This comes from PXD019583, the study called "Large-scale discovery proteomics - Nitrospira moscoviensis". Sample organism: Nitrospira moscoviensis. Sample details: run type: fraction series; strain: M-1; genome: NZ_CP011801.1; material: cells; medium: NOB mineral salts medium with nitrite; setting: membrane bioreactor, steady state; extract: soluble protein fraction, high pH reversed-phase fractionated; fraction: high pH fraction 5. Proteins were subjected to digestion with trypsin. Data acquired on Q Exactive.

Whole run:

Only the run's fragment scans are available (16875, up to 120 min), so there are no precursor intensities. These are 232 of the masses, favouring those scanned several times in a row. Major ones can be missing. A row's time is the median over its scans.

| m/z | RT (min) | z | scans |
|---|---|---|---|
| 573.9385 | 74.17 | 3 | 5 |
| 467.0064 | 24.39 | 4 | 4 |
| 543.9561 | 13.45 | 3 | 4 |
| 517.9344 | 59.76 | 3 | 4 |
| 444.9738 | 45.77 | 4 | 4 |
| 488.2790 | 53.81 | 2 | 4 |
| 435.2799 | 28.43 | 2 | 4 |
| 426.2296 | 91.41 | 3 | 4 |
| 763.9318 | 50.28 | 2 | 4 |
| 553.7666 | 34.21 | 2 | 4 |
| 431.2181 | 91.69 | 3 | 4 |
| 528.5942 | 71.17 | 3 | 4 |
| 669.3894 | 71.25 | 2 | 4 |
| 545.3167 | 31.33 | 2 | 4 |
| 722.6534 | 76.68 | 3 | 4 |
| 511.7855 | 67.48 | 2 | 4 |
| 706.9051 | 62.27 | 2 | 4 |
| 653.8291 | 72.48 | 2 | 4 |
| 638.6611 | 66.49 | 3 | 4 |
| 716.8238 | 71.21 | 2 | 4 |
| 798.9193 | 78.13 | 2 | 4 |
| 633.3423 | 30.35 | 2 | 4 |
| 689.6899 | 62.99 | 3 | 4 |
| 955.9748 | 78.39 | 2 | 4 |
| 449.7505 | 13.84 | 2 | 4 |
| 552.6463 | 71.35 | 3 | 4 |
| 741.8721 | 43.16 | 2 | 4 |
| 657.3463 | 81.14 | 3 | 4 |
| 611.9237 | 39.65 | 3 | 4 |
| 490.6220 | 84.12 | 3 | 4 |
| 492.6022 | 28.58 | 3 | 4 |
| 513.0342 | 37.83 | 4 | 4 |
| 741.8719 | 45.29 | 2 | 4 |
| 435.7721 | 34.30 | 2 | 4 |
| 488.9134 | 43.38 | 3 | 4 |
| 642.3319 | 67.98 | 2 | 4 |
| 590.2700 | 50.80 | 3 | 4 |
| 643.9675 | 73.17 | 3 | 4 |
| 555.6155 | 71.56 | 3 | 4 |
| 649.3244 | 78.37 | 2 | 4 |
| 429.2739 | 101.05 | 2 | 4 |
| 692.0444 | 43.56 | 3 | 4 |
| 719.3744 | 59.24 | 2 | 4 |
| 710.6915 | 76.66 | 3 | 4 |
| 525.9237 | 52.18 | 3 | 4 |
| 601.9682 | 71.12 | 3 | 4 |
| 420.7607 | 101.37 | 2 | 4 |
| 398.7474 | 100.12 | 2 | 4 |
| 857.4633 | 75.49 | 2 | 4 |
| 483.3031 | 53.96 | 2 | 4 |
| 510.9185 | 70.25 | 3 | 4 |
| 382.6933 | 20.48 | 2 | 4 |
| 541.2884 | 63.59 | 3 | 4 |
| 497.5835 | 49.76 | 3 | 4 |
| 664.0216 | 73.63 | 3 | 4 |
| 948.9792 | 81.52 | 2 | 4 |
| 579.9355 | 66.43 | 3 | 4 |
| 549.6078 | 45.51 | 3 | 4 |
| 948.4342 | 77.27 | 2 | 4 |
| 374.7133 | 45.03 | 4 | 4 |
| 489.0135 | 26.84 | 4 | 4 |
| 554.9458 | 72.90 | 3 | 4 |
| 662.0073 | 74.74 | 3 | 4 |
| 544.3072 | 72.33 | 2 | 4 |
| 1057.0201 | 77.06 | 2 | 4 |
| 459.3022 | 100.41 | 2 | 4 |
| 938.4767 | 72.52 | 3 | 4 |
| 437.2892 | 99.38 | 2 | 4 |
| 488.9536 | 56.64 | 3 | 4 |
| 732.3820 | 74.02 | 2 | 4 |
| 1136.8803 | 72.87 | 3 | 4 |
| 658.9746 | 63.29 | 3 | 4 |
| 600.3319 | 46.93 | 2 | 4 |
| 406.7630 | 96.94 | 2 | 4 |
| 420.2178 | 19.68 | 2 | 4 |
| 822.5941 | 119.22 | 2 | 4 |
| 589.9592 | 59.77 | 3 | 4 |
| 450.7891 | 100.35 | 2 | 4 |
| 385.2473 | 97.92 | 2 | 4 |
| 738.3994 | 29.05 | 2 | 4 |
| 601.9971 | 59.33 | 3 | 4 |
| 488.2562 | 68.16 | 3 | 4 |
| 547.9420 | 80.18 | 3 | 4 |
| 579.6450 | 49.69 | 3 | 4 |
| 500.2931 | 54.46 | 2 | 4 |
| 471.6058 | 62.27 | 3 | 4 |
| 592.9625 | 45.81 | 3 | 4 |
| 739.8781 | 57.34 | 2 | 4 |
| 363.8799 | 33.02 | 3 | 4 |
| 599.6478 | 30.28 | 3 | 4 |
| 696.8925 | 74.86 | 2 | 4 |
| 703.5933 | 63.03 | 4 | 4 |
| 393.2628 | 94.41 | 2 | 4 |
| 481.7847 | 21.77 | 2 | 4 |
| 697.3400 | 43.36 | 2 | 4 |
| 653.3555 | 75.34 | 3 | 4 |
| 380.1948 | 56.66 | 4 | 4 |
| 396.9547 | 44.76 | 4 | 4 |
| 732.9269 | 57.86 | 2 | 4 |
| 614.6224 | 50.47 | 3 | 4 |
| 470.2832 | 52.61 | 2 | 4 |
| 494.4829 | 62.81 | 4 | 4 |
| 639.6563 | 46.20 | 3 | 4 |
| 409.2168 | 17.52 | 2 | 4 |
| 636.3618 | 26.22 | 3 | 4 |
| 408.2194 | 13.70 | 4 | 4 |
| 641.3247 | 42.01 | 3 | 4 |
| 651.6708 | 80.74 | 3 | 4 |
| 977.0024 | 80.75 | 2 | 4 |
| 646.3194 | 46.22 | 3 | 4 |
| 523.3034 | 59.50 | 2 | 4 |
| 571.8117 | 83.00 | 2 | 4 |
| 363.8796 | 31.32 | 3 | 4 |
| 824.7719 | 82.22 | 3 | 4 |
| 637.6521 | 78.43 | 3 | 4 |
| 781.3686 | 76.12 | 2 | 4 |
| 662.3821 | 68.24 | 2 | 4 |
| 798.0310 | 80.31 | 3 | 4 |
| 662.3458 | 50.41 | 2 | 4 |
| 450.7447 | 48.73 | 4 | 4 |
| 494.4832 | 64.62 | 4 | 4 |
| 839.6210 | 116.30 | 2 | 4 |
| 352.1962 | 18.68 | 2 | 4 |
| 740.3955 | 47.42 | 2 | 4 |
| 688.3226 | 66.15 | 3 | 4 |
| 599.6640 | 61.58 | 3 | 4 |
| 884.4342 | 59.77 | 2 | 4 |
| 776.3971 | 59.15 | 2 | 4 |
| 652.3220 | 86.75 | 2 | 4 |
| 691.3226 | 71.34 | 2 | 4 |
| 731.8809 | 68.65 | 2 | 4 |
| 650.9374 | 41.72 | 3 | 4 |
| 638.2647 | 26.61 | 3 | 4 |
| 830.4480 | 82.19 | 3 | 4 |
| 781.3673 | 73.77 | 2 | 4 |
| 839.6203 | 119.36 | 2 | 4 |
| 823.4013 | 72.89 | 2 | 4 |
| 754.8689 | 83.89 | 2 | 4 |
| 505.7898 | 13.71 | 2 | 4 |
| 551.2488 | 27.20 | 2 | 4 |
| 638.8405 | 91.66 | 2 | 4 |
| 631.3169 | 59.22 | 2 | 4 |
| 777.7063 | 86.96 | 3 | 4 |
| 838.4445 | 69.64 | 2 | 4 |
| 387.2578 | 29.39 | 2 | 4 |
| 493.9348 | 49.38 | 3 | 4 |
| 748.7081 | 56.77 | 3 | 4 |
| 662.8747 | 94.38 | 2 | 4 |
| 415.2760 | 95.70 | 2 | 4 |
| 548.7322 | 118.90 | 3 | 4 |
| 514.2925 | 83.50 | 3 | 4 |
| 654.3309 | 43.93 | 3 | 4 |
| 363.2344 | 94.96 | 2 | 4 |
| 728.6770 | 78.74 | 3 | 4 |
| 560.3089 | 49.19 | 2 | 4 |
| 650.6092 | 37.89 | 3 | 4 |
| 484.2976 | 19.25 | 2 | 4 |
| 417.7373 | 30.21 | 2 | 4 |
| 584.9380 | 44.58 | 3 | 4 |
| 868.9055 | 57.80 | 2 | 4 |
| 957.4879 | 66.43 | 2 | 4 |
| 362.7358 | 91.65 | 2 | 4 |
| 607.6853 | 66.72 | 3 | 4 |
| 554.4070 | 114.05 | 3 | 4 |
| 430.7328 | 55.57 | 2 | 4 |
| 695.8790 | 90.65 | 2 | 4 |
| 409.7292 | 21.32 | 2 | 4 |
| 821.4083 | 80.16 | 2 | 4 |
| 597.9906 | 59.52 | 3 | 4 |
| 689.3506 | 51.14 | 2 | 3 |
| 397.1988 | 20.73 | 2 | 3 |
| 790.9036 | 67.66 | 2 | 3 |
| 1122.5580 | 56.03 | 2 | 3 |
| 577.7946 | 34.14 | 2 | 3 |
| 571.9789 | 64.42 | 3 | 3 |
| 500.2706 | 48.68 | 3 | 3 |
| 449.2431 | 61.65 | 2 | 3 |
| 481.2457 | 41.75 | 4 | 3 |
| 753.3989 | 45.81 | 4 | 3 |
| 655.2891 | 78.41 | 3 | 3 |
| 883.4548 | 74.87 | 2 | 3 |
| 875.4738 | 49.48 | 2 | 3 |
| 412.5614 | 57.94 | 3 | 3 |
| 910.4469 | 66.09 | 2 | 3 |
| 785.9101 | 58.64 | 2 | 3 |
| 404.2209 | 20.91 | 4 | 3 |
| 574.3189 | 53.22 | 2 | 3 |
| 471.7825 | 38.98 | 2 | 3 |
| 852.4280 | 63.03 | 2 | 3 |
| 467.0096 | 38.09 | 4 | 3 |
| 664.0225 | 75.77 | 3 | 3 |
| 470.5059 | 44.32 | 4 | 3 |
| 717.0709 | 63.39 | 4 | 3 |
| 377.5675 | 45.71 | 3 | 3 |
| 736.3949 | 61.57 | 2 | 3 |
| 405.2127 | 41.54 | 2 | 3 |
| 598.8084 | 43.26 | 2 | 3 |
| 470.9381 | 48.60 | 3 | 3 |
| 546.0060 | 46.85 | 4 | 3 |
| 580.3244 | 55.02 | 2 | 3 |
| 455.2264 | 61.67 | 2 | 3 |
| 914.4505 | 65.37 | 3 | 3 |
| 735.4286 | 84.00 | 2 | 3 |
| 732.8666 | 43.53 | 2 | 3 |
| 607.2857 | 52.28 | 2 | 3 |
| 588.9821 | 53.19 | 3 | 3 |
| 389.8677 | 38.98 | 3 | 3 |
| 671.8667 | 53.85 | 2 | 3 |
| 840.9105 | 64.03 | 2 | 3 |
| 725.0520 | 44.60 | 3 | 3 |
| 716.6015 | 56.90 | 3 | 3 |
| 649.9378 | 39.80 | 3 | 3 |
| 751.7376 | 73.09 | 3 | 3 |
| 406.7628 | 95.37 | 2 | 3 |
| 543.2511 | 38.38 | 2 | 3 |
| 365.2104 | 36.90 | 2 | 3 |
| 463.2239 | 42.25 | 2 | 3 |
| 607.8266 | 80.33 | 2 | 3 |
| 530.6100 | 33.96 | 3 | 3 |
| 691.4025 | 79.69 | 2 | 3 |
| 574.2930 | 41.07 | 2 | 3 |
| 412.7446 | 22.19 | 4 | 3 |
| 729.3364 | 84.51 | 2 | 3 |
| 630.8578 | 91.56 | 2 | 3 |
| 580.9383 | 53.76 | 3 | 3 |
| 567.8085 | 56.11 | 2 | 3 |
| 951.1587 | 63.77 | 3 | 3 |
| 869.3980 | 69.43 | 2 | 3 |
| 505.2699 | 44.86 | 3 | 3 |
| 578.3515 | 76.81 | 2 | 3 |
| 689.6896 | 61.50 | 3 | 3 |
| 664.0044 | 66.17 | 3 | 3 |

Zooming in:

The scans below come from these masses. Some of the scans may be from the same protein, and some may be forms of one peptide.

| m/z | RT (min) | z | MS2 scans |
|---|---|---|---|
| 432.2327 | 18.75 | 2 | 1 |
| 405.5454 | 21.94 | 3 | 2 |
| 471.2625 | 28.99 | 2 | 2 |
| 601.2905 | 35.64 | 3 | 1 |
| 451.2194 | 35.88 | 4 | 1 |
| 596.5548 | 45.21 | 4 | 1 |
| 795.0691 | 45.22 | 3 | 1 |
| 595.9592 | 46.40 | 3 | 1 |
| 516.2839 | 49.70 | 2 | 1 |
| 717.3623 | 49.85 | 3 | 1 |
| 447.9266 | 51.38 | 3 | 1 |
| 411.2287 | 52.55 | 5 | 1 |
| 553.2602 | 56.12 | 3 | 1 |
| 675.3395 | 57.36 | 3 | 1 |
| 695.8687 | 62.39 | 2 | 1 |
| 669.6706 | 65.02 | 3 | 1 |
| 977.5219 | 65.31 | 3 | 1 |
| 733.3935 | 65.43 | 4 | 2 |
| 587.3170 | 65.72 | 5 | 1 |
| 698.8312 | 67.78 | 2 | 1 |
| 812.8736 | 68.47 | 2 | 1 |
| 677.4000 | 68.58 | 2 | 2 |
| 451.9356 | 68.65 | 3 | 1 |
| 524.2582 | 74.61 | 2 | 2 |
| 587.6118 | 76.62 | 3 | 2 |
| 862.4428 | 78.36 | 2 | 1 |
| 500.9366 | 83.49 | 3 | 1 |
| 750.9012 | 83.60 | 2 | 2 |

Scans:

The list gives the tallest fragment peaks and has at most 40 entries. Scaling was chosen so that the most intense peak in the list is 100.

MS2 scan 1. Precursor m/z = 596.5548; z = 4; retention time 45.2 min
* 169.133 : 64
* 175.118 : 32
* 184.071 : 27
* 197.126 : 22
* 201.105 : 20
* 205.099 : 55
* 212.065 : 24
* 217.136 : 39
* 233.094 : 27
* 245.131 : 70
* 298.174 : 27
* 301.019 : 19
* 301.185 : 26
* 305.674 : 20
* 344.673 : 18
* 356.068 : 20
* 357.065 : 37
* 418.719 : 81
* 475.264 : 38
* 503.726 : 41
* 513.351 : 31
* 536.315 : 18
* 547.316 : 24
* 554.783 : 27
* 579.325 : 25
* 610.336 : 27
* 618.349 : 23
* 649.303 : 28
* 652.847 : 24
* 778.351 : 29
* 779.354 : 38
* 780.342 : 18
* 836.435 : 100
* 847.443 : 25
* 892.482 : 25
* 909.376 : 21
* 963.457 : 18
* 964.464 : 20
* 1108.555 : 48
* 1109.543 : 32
ID: MTPLHTGQAAAPVTDTYDRPLK [0.60]; other [0.40]
Matched peaks:
mz,ion
205.10,a2
233.09,b2
513.35,y4
554.78,y9 2+
652.85,y11 2+
892.48,y7
1108.56,y9

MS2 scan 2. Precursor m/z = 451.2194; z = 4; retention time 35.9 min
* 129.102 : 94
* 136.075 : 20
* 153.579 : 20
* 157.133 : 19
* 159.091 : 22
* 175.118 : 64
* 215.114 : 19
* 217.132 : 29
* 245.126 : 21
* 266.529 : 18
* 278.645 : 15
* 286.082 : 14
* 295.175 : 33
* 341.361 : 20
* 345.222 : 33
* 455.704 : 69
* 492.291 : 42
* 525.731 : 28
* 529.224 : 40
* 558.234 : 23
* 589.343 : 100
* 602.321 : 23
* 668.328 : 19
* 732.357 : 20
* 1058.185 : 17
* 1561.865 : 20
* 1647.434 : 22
ID: KGGGEASAHDM(+15.99)GVPFLGR [0.90]
Matched peaks:
mz,ion
175.12,y1
215.11,y2-NH3
217.13,internal PF-CO
245.13,internal PF
295.18,y5 2+
345.22,y3
455.70,b10 2+
492.29,y4
529.22,b11 2+
589.34,y5

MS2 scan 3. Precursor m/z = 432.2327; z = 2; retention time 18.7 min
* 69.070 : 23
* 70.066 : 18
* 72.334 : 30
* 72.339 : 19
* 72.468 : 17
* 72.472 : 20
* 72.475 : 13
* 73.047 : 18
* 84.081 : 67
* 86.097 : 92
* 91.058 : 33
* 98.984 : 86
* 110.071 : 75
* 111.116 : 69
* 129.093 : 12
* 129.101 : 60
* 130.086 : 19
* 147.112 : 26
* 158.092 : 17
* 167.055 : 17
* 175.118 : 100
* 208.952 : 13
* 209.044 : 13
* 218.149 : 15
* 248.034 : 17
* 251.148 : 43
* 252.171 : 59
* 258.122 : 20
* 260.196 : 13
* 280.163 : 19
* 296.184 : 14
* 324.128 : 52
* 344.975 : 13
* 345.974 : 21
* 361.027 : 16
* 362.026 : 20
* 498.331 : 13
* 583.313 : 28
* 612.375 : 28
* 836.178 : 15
ID: not identified

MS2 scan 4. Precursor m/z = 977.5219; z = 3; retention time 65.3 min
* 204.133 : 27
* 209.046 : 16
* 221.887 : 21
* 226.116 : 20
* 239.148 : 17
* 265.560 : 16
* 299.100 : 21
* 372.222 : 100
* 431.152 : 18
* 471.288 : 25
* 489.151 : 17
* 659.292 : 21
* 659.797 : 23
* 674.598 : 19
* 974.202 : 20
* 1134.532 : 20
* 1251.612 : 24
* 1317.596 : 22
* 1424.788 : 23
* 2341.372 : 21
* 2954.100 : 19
ID: WEDIKQEHAIQKPVTLSVIEDVPAGK [0.60]; other [0.40]
Matched peaks:
mz,ion
204.13,y2
226.12,internal PAG
372.22,y4
431.15,b3
471.29,y5
1424.79,y14

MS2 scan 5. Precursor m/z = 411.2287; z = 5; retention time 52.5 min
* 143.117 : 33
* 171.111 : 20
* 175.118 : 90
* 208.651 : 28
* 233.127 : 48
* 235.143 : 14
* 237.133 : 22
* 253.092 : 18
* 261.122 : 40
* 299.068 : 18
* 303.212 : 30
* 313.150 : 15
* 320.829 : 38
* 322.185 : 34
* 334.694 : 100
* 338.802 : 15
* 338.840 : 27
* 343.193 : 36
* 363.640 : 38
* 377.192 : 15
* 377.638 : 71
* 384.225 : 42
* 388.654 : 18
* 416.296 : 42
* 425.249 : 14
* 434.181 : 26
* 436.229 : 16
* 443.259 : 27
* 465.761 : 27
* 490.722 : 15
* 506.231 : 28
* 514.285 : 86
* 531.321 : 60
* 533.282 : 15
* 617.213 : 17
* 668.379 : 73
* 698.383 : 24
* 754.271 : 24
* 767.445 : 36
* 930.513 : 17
ID: SNKLPTGIVDPYVHDLKR [0.99]
Matched peaks:
mz,ion
143.12,internal GI-CO
171.11,internal GI
175.12,y1
208.65,y3 2+
233.13,internal PY-CO
237.13,internal VH
253.09,internal HD
261.12,internal PY
303.21,y2
313.15,b3-NH3
334.69,y5 2+
343.19,y8 3+
384.23,y6 2+
416.30,y3
425.25,b4-H2O
443.26,b4
465.76,y7 2+
514.29,y8 2+
531.32,y4
668.38,y5
698.38,b7
767.45,y6
930.51,y7
Apparently also in the isolation window: HC(+57.02)DFGHIIEPNFR (4+, m/z 411.19): y2 322.19, y3 436.23, y4 533.28, b5 617.21, b6 754.27

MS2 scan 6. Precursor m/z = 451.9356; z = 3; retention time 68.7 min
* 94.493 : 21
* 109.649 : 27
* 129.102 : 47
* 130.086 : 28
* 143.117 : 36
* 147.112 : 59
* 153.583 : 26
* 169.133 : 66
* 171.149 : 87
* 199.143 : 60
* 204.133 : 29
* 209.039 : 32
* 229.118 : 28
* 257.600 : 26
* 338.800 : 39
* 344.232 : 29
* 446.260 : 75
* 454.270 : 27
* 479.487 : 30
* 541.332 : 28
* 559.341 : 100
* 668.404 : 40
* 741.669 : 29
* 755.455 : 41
ID: VVLDATPVLGLEK [0.90]
Matched peaks:
mz,ion
129.10,y1-H2O
130.09,y1-NH3
147.11,y1
171.15,a2
199.14,b2
229.12,internal LD
446.26,y4
541.33,y5-H2O
559.34,y5
755.46,y7

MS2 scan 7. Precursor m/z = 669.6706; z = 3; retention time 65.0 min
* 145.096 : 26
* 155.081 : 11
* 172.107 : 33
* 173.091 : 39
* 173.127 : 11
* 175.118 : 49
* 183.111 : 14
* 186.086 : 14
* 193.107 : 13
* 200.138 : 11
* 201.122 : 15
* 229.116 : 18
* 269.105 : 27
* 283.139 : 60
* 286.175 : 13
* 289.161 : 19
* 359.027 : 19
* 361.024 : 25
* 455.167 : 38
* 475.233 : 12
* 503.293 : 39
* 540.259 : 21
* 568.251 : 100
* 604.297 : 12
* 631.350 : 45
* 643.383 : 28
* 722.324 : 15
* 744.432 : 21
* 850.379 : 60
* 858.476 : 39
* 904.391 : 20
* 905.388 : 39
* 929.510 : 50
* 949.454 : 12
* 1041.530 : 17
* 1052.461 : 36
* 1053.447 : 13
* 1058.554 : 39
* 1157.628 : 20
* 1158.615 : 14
ID: HMGELPGQVEANLQTLNR [0.99]
Matched peaks:
mz,ion
155.08,internal PG
175.12,y1
186.09,internal GQ
201.12,internal VE-CO
229.12,internal VE
269.11,b2
283.14,internal PGQ
289.16,y2
455.17,b4
475.23,b9 2+
503.29,y4
540.26,a5
568.25,b5
631.35,y5
722.32,b7
744.43,y6
850.38,b8
858.48,y7
929.51,y8
949.45,b9
1041.53,y9-NH3
1058.55,y9
1157.63,y10

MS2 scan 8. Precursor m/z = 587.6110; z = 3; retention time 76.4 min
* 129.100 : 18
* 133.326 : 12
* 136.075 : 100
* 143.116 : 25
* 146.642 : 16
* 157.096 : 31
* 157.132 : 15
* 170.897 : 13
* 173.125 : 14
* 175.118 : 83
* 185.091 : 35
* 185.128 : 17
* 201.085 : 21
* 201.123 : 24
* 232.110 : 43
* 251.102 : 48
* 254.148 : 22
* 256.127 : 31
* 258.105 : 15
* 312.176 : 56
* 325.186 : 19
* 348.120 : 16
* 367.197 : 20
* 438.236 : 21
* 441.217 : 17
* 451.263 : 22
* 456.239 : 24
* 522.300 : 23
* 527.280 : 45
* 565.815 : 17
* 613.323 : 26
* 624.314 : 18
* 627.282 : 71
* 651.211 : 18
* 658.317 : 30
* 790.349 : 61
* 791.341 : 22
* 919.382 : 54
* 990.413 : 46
ID: PSSLAAMLAEYGEEHR [0.99]
Matched peaks:
mz,ion
136.08,immonium Y
157.10,a2
157.13,internal LA-CO
173.13,internal SL-CO
175.12,y1
185.09,b2
185.13,internal LA
201.09,internal AE
201.12,internal SL
312.18,y2
367.20,b4-H2O
438.24,b5-H2O
441.22,y3
456.24,b5
527.28,b6
627.28,y5
658.32,b7
790.35,y6
919.38,y7
990.41,y8

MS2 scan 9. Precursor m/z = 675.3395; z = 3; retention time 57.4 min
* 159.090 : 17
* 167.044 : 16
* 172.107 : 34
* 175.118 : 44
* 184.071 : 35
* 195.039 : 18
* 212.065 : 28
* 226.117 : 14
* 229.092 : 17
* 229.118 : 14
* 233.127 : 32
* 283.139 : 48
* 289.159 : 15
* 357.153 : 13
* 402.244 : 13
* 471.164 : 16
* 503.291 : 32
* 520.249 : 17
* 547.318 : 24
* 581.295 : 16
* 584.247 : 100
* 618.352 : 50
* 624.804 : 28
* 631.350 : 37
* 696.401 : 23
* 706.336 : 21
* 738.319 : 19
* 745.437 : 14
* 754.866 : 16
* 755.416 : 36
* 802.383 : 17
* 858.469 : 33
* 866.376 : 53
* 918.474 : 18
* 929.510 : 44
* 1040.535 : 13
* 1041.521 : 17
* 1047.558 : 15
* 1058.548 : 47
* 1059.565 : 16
ID: HM(+15.99)GELPGQVEANLQTLNR via the M+1 peak [0.98]
Matched peaks:
mz,ion
175.12,y1
229.12,internal VE
283.14,internal PGQ
289.16,y2
402.24,y3
471.16,b4
503.29,y4
520.25,b5-CH4SO
584.25,b5
631.35,y5
738.32,b7
802.38,b15-H2O 2+
858.47,y7
866.38,b8
929.51,y8
1040.54,y9-H2O
1041.52,y9-NH3
1058.55,y9

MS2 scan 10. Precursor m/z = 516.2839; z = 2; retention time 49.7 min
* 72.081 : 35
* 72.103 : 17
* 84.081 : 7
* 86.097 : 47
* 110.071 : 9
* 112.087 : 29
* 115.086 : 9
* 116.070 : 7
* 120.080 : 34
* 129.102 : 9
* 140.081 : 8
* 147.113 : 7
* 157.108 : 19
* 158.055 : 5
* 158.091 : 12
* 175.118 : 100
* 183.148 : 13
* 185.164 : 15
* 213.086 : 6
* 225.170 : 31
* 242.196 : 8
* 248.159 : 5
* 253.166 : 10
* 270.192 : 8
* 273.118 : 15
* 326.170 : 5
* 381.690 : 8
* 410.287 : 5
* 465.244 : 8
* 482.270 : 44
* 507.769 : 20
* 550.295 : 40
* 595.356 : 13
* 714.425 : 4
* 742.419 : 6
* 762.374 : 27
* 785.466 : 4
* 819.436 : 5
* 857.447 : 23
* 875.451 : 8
ID: RLPDLFDR [0.99]
Matched peaks:
mz,ion
86.10,immonium L/I
112.09,immonium R-NH3
120.08,immonium F
157.11,y1-H2O
158.09,y1-NH3
175.12,y1
213.09,internal PD
242.20,a2
253.17,b2-NH3
270.19,b2
273.12,y2-NH3
326.17,internal LPD
381.69,y6 2+
465.24,b4-NH3
482.27,b4
507.77,prec-NH3 2+
550.30,y4
595.36,b5
714.43,a6
742.42,b6
762.37,y6
857.45,b7
875.45,y7

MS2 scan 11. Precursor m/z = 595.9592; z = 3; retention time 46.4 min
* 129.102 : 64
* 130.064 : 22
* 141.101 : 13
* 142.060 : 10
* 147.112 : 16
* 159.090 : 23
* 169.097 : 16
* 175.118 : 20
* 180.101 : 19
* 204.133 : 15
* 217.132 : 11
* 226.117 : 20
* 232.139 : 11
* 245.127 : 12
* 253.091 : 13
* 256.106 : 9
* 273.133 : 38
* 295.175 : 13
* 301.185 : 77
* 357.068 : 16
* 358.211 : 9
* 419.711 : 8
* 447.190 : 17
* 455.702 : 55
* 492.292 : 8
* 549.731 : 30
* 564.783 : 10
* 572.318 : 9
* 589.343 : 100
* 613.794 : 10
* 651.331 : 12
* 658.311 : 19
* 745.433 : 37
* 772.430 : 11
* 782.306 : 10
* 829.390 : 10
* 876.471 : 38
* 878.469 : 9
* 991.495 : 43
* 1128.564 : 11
Against scan 2, the neutral mass is about 15.99 Da lighter. Shared peaks include that scan's b10 2+, y1, y4, y5 and y5 2+.
ID: KGGGEASAHDMGVPFLGR [0.99]
Matched peaks:
mz,ion
169.10,b2-NH3
175.12,y1
217.13,internal PF-CO
226.12,b3-NH3
232.14,y2
245.13,internal PF
253.09,internal HD
295.18,y5 2+
358.21,internal PFL
447.19,b10-NH3 2+
455.70,b10 2+
492.29,y4
549.73,b12 2+
564.78,y10 2+
572.32,y5-NH3
589.34,y5
658.31,b8
745.43,y7
829.39,y17 2+
876.47,y8
991.50,y9
1128.56,y10

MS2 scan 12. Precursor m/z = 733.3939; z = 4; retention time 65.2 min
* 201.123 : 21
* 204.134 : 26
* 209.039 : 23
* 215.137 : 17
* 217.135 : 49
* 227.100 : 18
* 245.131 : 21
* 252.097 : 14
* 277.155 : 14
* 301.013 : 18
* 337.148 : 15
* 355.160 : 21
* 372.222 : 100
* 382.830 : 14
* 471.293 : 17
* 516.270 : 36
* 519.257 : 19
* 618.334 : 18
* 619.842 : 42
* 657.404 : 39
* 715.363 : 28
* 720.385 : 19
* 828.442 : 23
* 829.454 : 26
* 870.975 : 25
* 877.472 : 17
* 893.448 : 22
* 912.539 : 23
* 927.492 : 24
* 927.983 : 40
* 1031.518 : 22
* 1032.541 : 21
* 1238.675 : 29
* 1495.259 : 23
ID: WEDIKQEHAIQKPVTLSVIEDVPAGK [0.60]; other [0.40]
Matched peaks:
mz,ion
204.13,y2
372.22,y4
471.29,y5
715.36,y7
828.44,y8

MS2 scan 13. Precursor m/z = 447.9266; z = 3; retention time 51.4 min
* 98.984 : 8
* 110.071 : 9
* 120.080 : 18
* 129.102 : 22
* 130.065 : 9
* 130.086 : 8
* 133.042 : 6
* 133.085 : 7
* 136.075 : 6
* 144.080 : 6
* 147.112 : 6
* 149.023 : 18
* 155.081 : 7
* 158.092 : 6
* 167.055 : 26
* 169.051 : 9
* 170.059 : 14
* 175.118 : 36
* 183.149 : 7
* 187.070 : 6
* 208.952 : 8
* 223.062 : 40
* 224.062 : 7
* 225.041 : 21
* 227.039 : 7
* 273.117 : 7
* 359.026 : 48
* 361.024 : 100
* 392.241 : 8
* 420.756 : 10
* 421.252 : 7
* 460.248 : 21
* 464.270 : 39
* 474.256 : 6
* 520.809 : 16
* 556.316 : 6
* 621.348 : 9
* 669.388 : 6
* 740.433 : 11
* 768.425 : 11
ID: VGLRDGGLIGIDR via the M+1 peak [0.70]; other [0.30]
Matched peaks:
mz,ion
129.10,a2
158.09,y1-NH3
175.12,y1
273.12,y2-NH3
460.25,y4
556.32,y5-NH3
621.35,y12 2+
669.39,y6-NH3
768.43,b8

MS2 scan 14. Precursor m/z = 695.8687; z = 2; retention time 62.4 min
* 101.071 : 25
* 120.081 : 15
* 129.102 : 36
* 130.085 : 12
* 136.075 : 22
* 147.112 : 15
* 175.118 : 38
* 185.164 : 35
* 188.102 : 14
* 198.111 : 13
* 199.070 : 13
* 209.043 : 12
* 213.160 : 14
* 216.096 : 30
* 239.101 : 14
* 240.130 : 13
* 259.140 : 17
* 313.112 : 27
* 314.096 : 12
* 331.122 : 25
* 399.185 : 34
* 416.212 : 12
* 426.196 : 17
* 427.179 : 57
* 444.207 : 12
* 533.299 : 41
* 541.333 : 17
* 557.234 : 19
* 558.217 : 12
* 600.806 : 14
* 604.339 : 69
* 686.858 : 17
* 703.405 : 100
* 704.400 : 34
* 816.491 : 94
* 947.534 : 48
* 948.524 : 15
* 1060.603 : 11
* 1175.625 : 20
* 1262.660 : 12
ID: QSDLMIVAGTVTR [0.99]
Matched peaks:
mz,ion
101.07,a1
175.12,y1
185.16,internal IV-CO
188.10,a2
199.07,b2-NH3
213.16,internal IV
216.10,b2
259.14,y2-NH3
313.11,b3-H2O
314.10,b3-NH3
331.12,b3
416.21,a4
426.20,b4-H2O
427.18,b4-NH3
444.21,b4
533.30,y5
557.23,b5-H2O
558.22,b5-NH3
604.34,y6
686.86,prec-H2O 2+
703.41,y7
816.49,y8
947.53,y9
1060.60,y10
1175.63,y11
1262.66,y12

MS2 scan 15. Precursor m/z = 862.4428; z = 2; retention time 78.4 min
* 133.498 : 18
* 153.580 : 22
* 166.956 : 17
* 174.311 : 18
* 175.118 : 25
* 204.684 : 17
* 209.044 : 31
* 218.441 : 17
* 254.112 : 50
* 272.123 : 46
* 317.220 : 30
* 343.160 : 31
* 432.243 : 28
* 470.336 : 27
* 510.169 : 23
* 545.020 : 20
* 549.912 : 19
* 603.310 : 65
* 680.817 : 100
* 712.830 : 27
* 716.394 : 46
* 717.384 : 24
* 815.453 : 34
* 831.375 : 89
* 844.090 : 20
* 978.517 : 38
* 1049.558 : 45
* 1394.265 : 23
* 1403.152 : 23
ID: STTASNLAYVLGNDLGK [0.90]
Matched peaks:
mz,ion
272.12,b3-H2O
317.22,y3
343.16,b4-H2O
432.24,y4
603.31,y6
716.39,y7
815.45,y8
978.52,y9
1049.56,y10

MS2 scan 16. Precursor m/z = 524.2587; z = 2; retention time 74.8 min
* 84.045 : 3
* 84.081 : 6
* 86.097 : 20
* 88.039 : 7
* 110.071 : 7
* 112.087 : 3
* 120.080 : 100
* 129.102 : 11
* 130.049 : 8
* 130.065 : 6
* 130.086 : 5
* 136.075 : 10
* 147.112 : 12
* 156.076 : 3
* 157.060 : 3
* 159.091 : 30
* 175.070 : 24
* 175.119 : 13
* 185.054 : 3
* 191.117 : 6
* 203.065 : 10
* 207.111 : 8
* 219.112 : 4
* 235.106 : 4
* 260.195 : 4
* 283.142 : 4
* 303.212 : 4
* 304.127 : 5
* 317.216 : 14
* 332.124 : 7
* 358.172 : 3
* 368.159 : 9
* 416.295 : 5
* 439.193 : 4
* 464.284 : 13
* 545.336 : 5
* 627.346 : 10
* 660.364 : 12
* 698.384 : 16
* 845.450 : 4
ID: DSFAYFGLK [0.99]
Matched peaks:
mz,ion
84.08,immonium K-NH3
86.10,immonium L/I
88.04,a1
120.08,immonium F
129.10,y1-H2O
130.09,y1-NH3
136.08,immonium Y
147.11,y1
175.07,a2
185.05,b2-H2O
191.12,internal FA-CO
203.07,b2
207.11,internal SF-CO
219.11,internal FA
235.11,internal SF
260.20,y2
317.22,y3
332.12,b3-H2O
368.16,internal YFG
439.19,internal AYFG
464.28,y4
627.35,y5
698.38,y6
845.45,y7

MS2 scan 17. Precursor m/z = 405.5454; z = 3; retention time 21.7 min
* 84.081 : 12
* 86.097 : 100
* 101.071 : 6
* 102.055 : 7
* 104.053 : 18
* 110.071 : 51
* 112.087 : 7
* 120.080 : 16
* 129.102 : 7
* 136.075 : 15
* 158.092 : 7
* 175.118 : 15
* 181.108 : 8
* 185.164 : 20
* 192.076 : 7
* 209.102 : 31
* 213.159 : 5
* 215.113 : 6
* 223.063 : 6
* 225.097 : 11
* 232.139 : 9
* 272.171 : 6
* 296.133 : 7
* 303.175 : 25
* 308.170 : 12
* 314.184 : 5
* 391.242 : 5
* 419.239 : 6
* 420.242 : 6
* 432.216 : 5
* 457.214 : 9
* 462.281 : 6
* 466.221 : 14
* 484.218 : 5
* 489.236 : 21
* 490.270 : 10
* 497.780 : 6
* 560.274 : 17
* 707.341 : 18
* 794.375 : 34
ID: IVAHSFAGEAGR [0.99]
Matched peaks:
mz,ion
86.10,immonium L/I
102.06,immonium E
110.07,immonium H
112.09,immonium R-NH3
120.08,immonium F
158.09,y1-NH3
175.12,y1
181.11,internal AH-CO
185.16,a2
209.10,internal AH
213.16,b2
215.11,y2-NH3
225.10,internal HS
232.14,y2
296.13,internal AHS
303.18,y3
308.17,internal VAH
432.22,y4
457.21,y9-H2O 2+
466.22,y9 2+
489.24,y5
490.27,b5-H2O
560.27,y6
707.34,y7
794.38,y8

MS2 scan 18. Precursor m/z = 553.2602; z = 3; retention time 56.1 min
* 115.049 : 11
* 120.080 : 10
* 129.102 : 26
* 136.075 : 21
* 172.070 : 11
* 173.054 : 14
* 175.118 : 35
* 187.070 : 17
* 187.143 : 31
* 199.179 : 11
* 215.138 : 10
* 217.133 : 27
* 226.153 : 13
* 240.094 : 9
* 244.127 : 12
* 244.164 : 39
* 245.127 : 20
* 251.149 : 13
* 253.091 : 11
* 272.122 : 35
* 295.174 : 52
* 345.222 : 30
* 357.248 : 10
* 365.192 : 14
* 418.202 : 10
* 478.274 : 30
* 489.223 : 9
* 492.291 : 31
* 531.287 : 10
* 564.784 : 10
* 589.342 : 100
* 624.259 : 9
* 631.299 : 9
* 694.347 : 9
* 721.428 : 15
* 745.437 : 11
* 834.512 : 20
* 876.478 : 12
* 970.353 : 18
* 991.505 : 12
Relative to scan 11, this peptide measures about 128.10 Da lighter. The peaks in common include that scan's y1, y4, y5, y5 2+, y7, y8, y9 and y10 2+.
ID: GGGEASAHDMGVPFLGR [0.99]
Matched peaks:
mz,ion
115.05,b2
120.08,immonium F
172.07,b3
175.12,y1
187.07,internal GE
217.13,internal PF-CO
245.13,internal PF
253.09,internal HD
295.17,y5 2+
345.22,y3
492.29,y4
564.78,y10 2+
589.34,y5
745.44,y7
876.48,y8
970.35,b11
991.51,y9
Apparently also in the isolation window: DGVLNLHLPK (2+, m/z 553.32): b2 173.05, y2 244.16, b3 272.12, y3 357.25, y6 721.43, y7 834.51

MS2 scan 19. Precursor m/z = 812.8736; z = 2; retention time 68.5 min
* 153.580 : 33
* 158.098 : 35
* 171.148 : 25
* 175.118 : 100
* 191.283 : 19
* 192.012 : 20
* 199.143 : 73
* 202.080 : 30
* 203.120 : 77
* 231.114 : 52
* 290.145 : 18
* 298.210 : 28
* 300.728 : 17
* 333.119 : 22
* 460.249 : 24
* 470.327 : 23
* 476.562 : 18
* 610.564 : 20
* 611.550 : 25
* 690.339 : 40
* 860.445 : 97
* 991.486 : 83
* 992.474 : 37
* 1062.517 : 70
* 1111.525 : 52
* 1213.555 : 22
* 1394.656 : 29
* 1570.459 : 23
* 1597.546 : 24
ID: MVSNMAMGITEAVDR [0.99]
Matched peaks:
mz,ion
175.12,y1
202.08,internal SN
203.12,a2
231.11,b2
290.15,y2
333.12,internal SNM
460.25,y4
690.34,y6
860.45,y8
991.49,y9
1062.52,y10
1394.66,y13

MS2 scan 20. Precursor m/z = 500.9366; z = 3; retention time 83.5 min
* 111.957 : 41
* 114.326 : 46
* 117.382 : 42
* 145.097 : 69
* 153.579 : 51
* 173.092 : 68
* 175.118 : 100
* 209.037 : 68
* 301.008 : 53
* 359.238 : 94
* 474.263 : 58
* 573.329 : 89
ID: ATAADLGQTVVDALR [0.90]
Matched peaks:
mz,ion
145.10,a2
173.09,b2
175.12,y1
359.24,y3
474.26,y4
573.33,y5

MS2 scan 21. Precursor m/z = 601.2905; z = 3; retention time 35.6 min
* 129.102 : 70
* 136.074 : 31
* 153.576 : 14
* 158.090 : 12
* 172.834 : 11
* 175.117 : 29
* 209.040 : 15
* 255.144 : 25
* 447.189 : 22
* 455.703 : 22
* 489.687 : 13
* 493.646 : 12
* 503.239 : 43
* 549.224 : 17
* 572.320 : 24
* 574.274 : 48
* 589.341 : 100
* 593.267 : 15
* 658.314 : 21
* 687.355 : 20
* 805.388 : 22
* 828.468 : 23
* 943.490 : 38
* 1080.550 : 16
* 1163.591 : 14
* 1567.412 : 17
Same neutral mass as scan 2, at another charge and at about the same time. Recurring here: that scan's b10 2+, y1 and y5.
ID: KGGGEASAHDM(+15.99)GVPFLGR [0.60]; other [0.40]
Matched peaks:
mz,ion
158.09,y1-NH3
175.12,y1
447.19,b10-NH3 2+
455.70,b10 2+
549.22,b12-NH3 2+
572.32,y5-NH3
589.34,y5
658.31,b8
805.39,b17-H2O 2+
828.47,y8-CH4SO

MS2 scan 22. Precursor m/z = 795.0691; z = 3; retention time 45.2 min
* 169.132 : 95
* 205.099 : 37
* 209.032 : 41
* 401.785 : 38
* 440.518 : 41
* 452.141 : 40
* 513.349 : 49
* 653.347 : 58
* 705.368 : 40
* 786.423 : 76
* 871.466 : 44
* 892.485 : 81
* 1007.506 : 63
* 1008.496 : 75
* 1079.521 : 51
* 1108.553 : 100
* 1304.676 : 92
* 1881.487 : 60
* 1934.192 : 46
ID: MTPLHTGQAAAPVTDTYDRPLK [0.90]
Matched peaks:
mz,ion
205.10,a2
513.35,y4
892.49,y7
1007.51,y8
1008.50,b10
1079.52,b11
1108.55,y9
1304.68,y11

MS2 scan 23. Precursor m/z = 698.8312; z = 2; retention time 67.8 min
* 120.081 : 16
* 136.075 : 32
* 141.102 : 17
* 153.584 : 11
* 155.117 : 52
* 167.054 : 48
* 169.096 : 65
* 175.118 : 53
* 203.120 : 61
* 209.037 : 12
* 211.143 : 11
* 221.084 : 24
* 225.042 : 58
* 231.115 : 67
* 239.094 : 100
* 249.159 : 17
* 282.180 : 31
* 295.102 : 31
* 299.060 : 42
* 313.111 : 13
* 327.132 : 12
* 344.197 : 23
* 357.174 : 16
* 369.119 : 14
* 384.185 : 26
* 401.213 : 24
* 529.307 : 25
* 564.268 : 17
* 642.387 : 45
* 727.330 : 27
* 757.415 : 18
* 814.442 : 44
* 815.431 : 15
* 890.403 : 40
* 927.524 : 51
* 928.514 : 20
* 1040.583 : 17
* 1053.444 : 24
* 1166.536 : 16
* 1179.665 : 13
ID: VMLYYYYPER [0.99]
Matched peaks:
mz,ion
136.08,immonium Y
175.12,y1
203.12,a2
231.12,b2
344.20,b3
384.19,y3-NH3
401.21,y3
564.27,y4
727.33,y5
890.40,y6
1053.44,y7
1166.54,y8
Apparently also in the isolation window: TSPAILGDLPASVR (2+, m/z 698.89): b4 357.17, y5 529.31, y6 642.39, y7 757.42, y9 927.52

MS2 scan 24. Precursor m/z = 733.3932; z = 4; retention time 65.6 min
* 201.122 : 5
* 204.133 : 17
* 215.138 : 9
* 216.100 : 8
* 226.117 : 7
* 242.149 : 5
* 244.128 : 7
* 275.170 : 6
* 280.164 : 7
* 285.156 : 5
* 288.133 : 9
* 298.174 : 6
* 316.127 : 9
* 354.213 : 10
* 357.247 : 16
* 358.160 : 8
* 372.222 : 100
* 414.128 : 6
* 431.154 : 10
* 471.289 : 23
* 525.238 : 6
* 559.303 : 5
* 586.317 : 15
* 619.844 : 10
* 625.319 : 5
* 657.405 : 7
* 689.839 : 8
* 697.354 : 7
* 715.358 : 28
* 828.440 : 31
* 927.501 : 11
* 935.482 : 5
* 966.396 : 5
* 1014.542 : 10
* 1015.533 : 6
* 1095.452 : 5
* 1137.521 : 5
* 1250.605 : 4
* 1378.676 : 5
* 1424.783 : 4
ID: WEDIKQEHAIQKPVTLSVIEDVPAGK [0.99]
Matched peaks:
mz,ion
201.12,internal VT
204.13,y2
215.14,internal TL
226.12,internal PAG
242.15,internal IQ
275.17,y3
280.16,internal PVT-H2O
288.13,a2
298.17,internal PVT
316.13,b2
354.21,y4-H2O
358.16,internal EDI
372.22,y4
431.15,b3
471.29,y5
525.24,b8-NH3 2+
586.32,y6
689.84,b11 2+
697.35,y7-H2O
715.36,y7
828.44,y8
927.50,y9
1014.54,y10
1137.52,b9
1250.61,b10
1378.68,b11
1424.78,y14

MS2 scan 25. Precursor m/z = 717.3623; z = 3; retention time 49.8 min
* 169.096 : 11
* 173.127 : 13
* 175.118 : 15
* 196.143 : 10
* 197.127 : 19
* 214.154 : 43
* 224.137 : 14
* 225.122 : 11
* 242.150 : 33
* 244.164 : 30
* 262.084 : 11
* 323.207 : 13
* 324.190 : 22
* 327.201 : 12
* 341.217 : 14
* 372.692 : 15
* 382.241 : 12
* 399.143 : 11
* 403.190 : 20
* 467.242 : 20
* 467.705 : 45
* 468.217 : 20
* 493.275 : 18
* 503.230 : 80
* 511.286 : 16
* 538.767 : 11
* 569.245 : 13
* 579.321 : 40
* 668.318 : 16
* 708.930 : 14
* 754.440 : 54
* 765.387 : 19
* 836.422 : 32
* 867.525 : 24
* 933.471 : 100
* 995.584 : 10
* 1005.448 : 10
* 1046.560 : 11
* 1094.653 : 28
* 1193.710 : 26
ID: TC(+57.02)HVAVHEAVLPAADLYQR [0.99]
Matched peaks:
mz,ion
169.10,internal PA
175.12,y1
262.08,b2
399.14,b3
403.19,b7 2+
467.24,y8 2+
467.71,b8 2+
503.23,b9 2+
569.25,b5
579.32,y4
668.32,b6
765.39,y6
836.42,y7
933.47,y8
1005.45,b9
1046.56,y9
Apparently also in the isolation window: QIVVQLPGVKEPK (2+, m/z 717.93): b2 242.15, y2 244.16, b3 341.22, y7 754.44, y8 867.53, y9 995.58, y10 1094.65

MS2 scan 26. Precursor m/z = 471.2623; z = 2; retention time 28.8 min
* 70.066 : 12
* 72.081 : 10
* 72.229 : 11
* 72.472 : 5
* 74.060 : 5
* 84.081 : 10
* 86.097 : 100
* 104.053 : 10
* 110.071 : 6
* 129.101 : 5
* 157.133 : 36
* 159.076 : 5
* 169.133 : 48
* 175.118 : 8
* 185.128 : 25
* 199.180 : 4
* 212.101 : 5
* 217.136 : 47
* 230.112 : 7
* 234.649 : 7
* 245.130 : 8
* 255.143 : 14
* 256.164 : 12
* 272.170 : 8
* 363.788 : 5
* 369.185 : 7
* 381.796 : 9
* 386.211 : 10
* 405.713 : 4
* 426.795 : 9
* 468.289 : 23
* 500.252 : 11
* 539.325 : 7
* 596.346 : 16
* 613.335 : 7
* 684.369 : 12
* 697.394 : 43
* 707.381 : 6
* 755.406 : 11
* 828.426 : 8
ID: IMTGAPVPR [0.99]
Matched peaks:
mz,ion
70.07,immonium P
72.08,immonium V
74.06,immonium T
86.10,immonium L/I
104.05,immonium M
159.08,internal TG
175.12,y1
212.10,internal TGA-H2O
217.14,a2
230.11,internal TGA
234.65,y4 2+
245.13,b2
255.14,y2-NH3
272.17,y2
405.71,y8-H2O 2+
468.29,y4
539.33,y5
596.35,y6
697.39,y7
828.43,y8
Apparently also in the isolation window: ALAALNPGGR (2+, m/z 470.27): b2 185.13, b3 256.16, y4 386.21, y5 500.25, y6 613.34, y7 684.37, y8 755.41

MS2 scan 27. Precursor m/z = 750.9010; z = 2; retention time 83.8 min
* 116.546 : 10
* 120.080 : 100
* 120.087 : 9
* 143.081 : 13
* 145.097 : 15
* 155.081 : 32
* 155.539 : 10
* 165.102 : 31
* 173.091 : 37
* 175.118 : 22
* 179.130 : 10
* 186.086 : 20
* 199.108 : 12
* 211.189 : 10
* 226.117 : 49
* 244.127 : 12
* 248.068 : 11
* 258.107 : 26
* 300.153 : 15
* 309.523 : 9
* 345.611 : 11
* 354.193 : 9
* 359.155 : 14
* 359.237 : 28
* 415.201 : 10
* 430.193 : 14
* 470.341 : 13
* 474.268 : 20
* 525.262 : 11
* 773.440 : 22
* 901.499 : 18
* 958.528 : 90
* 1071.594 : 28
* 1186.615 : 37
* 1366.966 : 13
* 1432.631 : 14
Same neutral mass as scan 20, at another charge and at about the same time. Shared peaks include that scan's b2, y1, y3 and y4.
ID: ATAADLGQTVVDALR [0.99]
Matched peaks:
mz,ion
143.08,internal AA
145.10,a2
155.08,b2-H2O
173.09,b2
175.12,y1
186.09,internal GQ
226.12,b3-H2O
244.13,b3
258.11,internal AAD
300.15,internal ADL
359.16,internal TAAD
359.24,y3
430.19,b5
474.27,y4
525.26,b6-H2O
773.44,y7
901.50,y8
958.53,y9
1071.59,y10
1186.62,y11

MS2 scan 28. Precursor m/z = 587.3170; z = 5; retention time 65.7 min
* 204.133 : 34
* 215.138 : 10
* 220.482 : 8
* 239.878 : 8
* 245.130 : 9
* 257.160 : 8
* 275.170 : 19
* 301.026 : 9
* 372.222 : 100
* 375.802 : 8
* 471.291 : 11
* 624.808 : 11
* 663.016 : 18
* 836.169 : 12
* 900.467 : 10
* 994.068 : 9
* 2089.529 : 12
ID: WEDIKQEHAIQKPVTLSVIEDVPAGK via the M+2 peak [0.60]; other [0.40]
Matched peaks:
mz,ion
204.13,y2
215.14,internal TL
257.16,y3-H2O
275.17,y3
372.22,y4
471.29,y5

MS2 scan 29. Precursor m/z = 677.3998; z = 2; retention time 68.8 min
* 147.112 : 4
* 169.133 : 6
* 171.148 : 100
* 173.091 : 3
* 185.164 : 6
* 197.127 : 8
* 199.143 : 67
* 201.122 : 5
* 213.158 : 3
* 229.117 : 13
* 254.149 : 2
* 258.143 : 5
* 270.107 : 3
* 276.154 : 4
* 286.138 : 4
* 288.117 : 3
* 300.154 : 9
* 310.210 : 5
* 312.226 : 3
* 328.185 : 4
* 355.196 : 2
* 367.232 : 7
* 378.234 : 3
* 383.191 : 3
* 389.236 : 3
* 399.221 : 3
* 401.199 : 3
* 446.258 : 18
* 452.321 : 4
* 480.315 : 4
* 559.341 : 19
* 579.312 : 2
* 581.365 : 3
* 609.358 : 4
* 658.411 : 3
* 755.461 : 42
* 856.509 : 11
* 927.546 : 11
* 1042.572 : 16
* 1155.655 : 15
Same neutral mass as scan 6, in a different charge state and at about the same time. Recurring here: scan 6's b2, y1, y4, y5 and y7.
ID: VVLDATPVLGLEK [0.99]
Matched peaks:
mz,ion
147.11,y1
169.13,internal PV-CO
171.15,a2
173.09,internal AT
185.16,internal VL-CO
197.13,internal PV
199.14,b2
201.12,internal LD-CO
213.16,internal VL
229.12,internal LD
258.14,y2-H2O
270.11,internal DAT-H2O
276.15,y2
288.12,internal DAT
300.15,internal LDA
310.21,internal PVL
312.23,b3
328.19,internal VLD
367.23,internal PVLG
378.23,y7 2+
389.24,y3
399.22,internal VLDA
401.20,internal LDAT
446.26,y4
480.32,internal PVLGL
559.34,y5
609.36,internal PVLGLE
658.41,y6
755.46,y7
856.51,y8
927.55,y9
1042.57,y10
1155.66,y11

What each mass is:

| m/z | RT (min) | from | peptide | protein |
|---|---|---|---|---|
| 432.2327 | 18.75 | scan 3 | unknown | - |
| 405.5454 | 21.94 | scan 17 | IVAHSFAGEAGR | Phosphopentomutase (A0A0K2GD63) |
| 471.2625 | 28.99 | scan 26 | IMTGAPVPR | moeA |
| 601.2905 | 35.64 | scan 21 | KGGGEASAHDM(+15.99)GVPFLGR (uncertain) | nubp, if the peptide is right |
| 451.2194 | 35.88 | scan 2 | KGGGEASAHDM(+15.99)GVPFLGR | nubp |
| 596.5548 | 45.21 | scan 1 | MTPLHTGQAAAPVTDTYDRPLK (uncertain) | moaA, if the peptide is right |
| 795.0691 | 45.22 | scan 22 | MTPLHTGQAAAPVTDTYDRPLK | moaA |
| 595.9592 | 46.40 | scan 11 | KGGGEASAHDMGVPFLGR | nubp |
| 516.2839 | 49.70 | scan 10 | RLPDLFDR | Phosphopentomutase (A0A0K2GD63) |
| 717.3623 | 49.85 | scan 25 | TC(+57.02)HVAVHEAVLPAADLYQR | Phosphopentomutase (A0A0K2GD63) |
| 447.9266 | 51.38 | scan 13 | VGLRDGGLIGIDR via the M+1 peak (uncertain) | moaA, if the peptide is right |
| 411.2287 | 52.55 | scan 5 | SNKLPTGIVDPYVHDLKR | non-specific protein-tyrosine kinase (A0A0K2GFR4) |
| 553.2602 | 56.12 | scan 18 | GGGEASAHDMGVPFLGR | nubp |
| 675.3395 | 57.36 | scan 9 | HM(+15.99)GELPGQVEANLQTLNR via the M+1 peak | non-specific protein-tyrosine kinase (A0A0K2GFR4) |
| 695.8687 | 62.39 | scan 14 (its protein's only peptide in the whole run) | QSDLMIVAGTVTR | nuoB (rests on one peptide) |
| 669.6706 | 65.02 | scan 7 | HMGELPGQVEANLQTLNR | non-specific protein-tyrosine kinase (A0A0K2GFR4) |
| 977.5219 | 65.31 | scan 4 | WEDIKQEHAIQKPVTLSVIEDVPAGK (uncertain) | moeA, if the peptide is right |
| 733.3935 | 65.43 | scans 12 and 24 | WEDIKQEHAIQKPVTLSVIEDVPAGK | moeA |
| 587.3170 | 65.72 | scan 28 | WEDIKQEHAIQKPVTLSVIEDVPAGK via the M+2 peak (uncertain) | moeA, if the peptide is right |
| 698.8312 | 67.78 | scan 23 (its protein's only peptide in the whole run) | VMLYYYYPER | HD domain-containing protein (A0A0K2G9F1) (rests on one peptide) |
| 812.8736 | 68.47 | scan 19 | MVSNMAMGITEAVDR | Putative 2-oxoglutarate-Fe(II) oxygenase superfamily (A0A0K2G7K3) |
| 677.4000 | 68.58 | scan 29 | VVLDATPVLGLEK | moeA |
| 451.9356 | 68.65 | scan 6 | VVLDATPVLGLEK | moeA |
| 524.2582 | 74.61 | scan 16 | DSFAYFGLK | Putative 2-oxoglutarate-Fe(II) oxygenase superfamily (A0A0K2G7K3) |
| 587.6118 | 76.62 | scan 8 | PSSLAAMLAEYGEEHR | Phosphopentomutase (A0A0K2GD63) |
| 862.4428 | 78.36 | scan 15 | STTASNLAYVLGNDLGK | non-specific protein-tyrosine kinase (A0A0K2GFR4) |
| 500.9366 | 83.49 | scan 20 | ATAADLGQTVVDALR | Phosphopentomutase (A0A0K2GD63) |
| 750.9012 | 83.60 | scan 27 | ATAADLGQTVVDALR | Phosphopentomutase (A0A0K2GD63) |

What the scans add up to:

- Scans 2, 11 and 18: 2 peptides of Iron-sulfur cluster carrier protein (nubp, A0A0K2GGU8). These scans cover residues 244-261 of its 319 residues. Scan 21 may belong here too.
- Scans 5, 7, 9 and 15: 3 peptides of non-specific protein-tyrosine kinase (NITMOv2_3413, A0A0K2GFR4). These scans cover residues 200-217, 349-366 and 625-641 of its 802 residues.
- Scans 6, 24, 26 and 29: 3 peptides of Molybdopterin molybdenumtransferase (moeA, A0A0K2GGH8). These scans cover residues 19-31, 67-92 and 106-114 of its 432 residues. Scans 4, 12 and 28 may belong here too.
- Scans 8, 10, 17, 20, 25 and 27: 5 peptides of Phosphopentomutase (NITMOv2_2483, A0A0K2GD63). These scans cover residues 127-142, 156-174, 191-202, 298-305 and 353-367 of its 384 residues.
- Scans 16 and 19: 2 peptides of Putative 2-oxoglutarate-Fe(II) oxygenase superfamily (NITMOv2_0492, A0A0K2G7K3). These scans cover residues 1-15 and 232-240 of its 252 residues.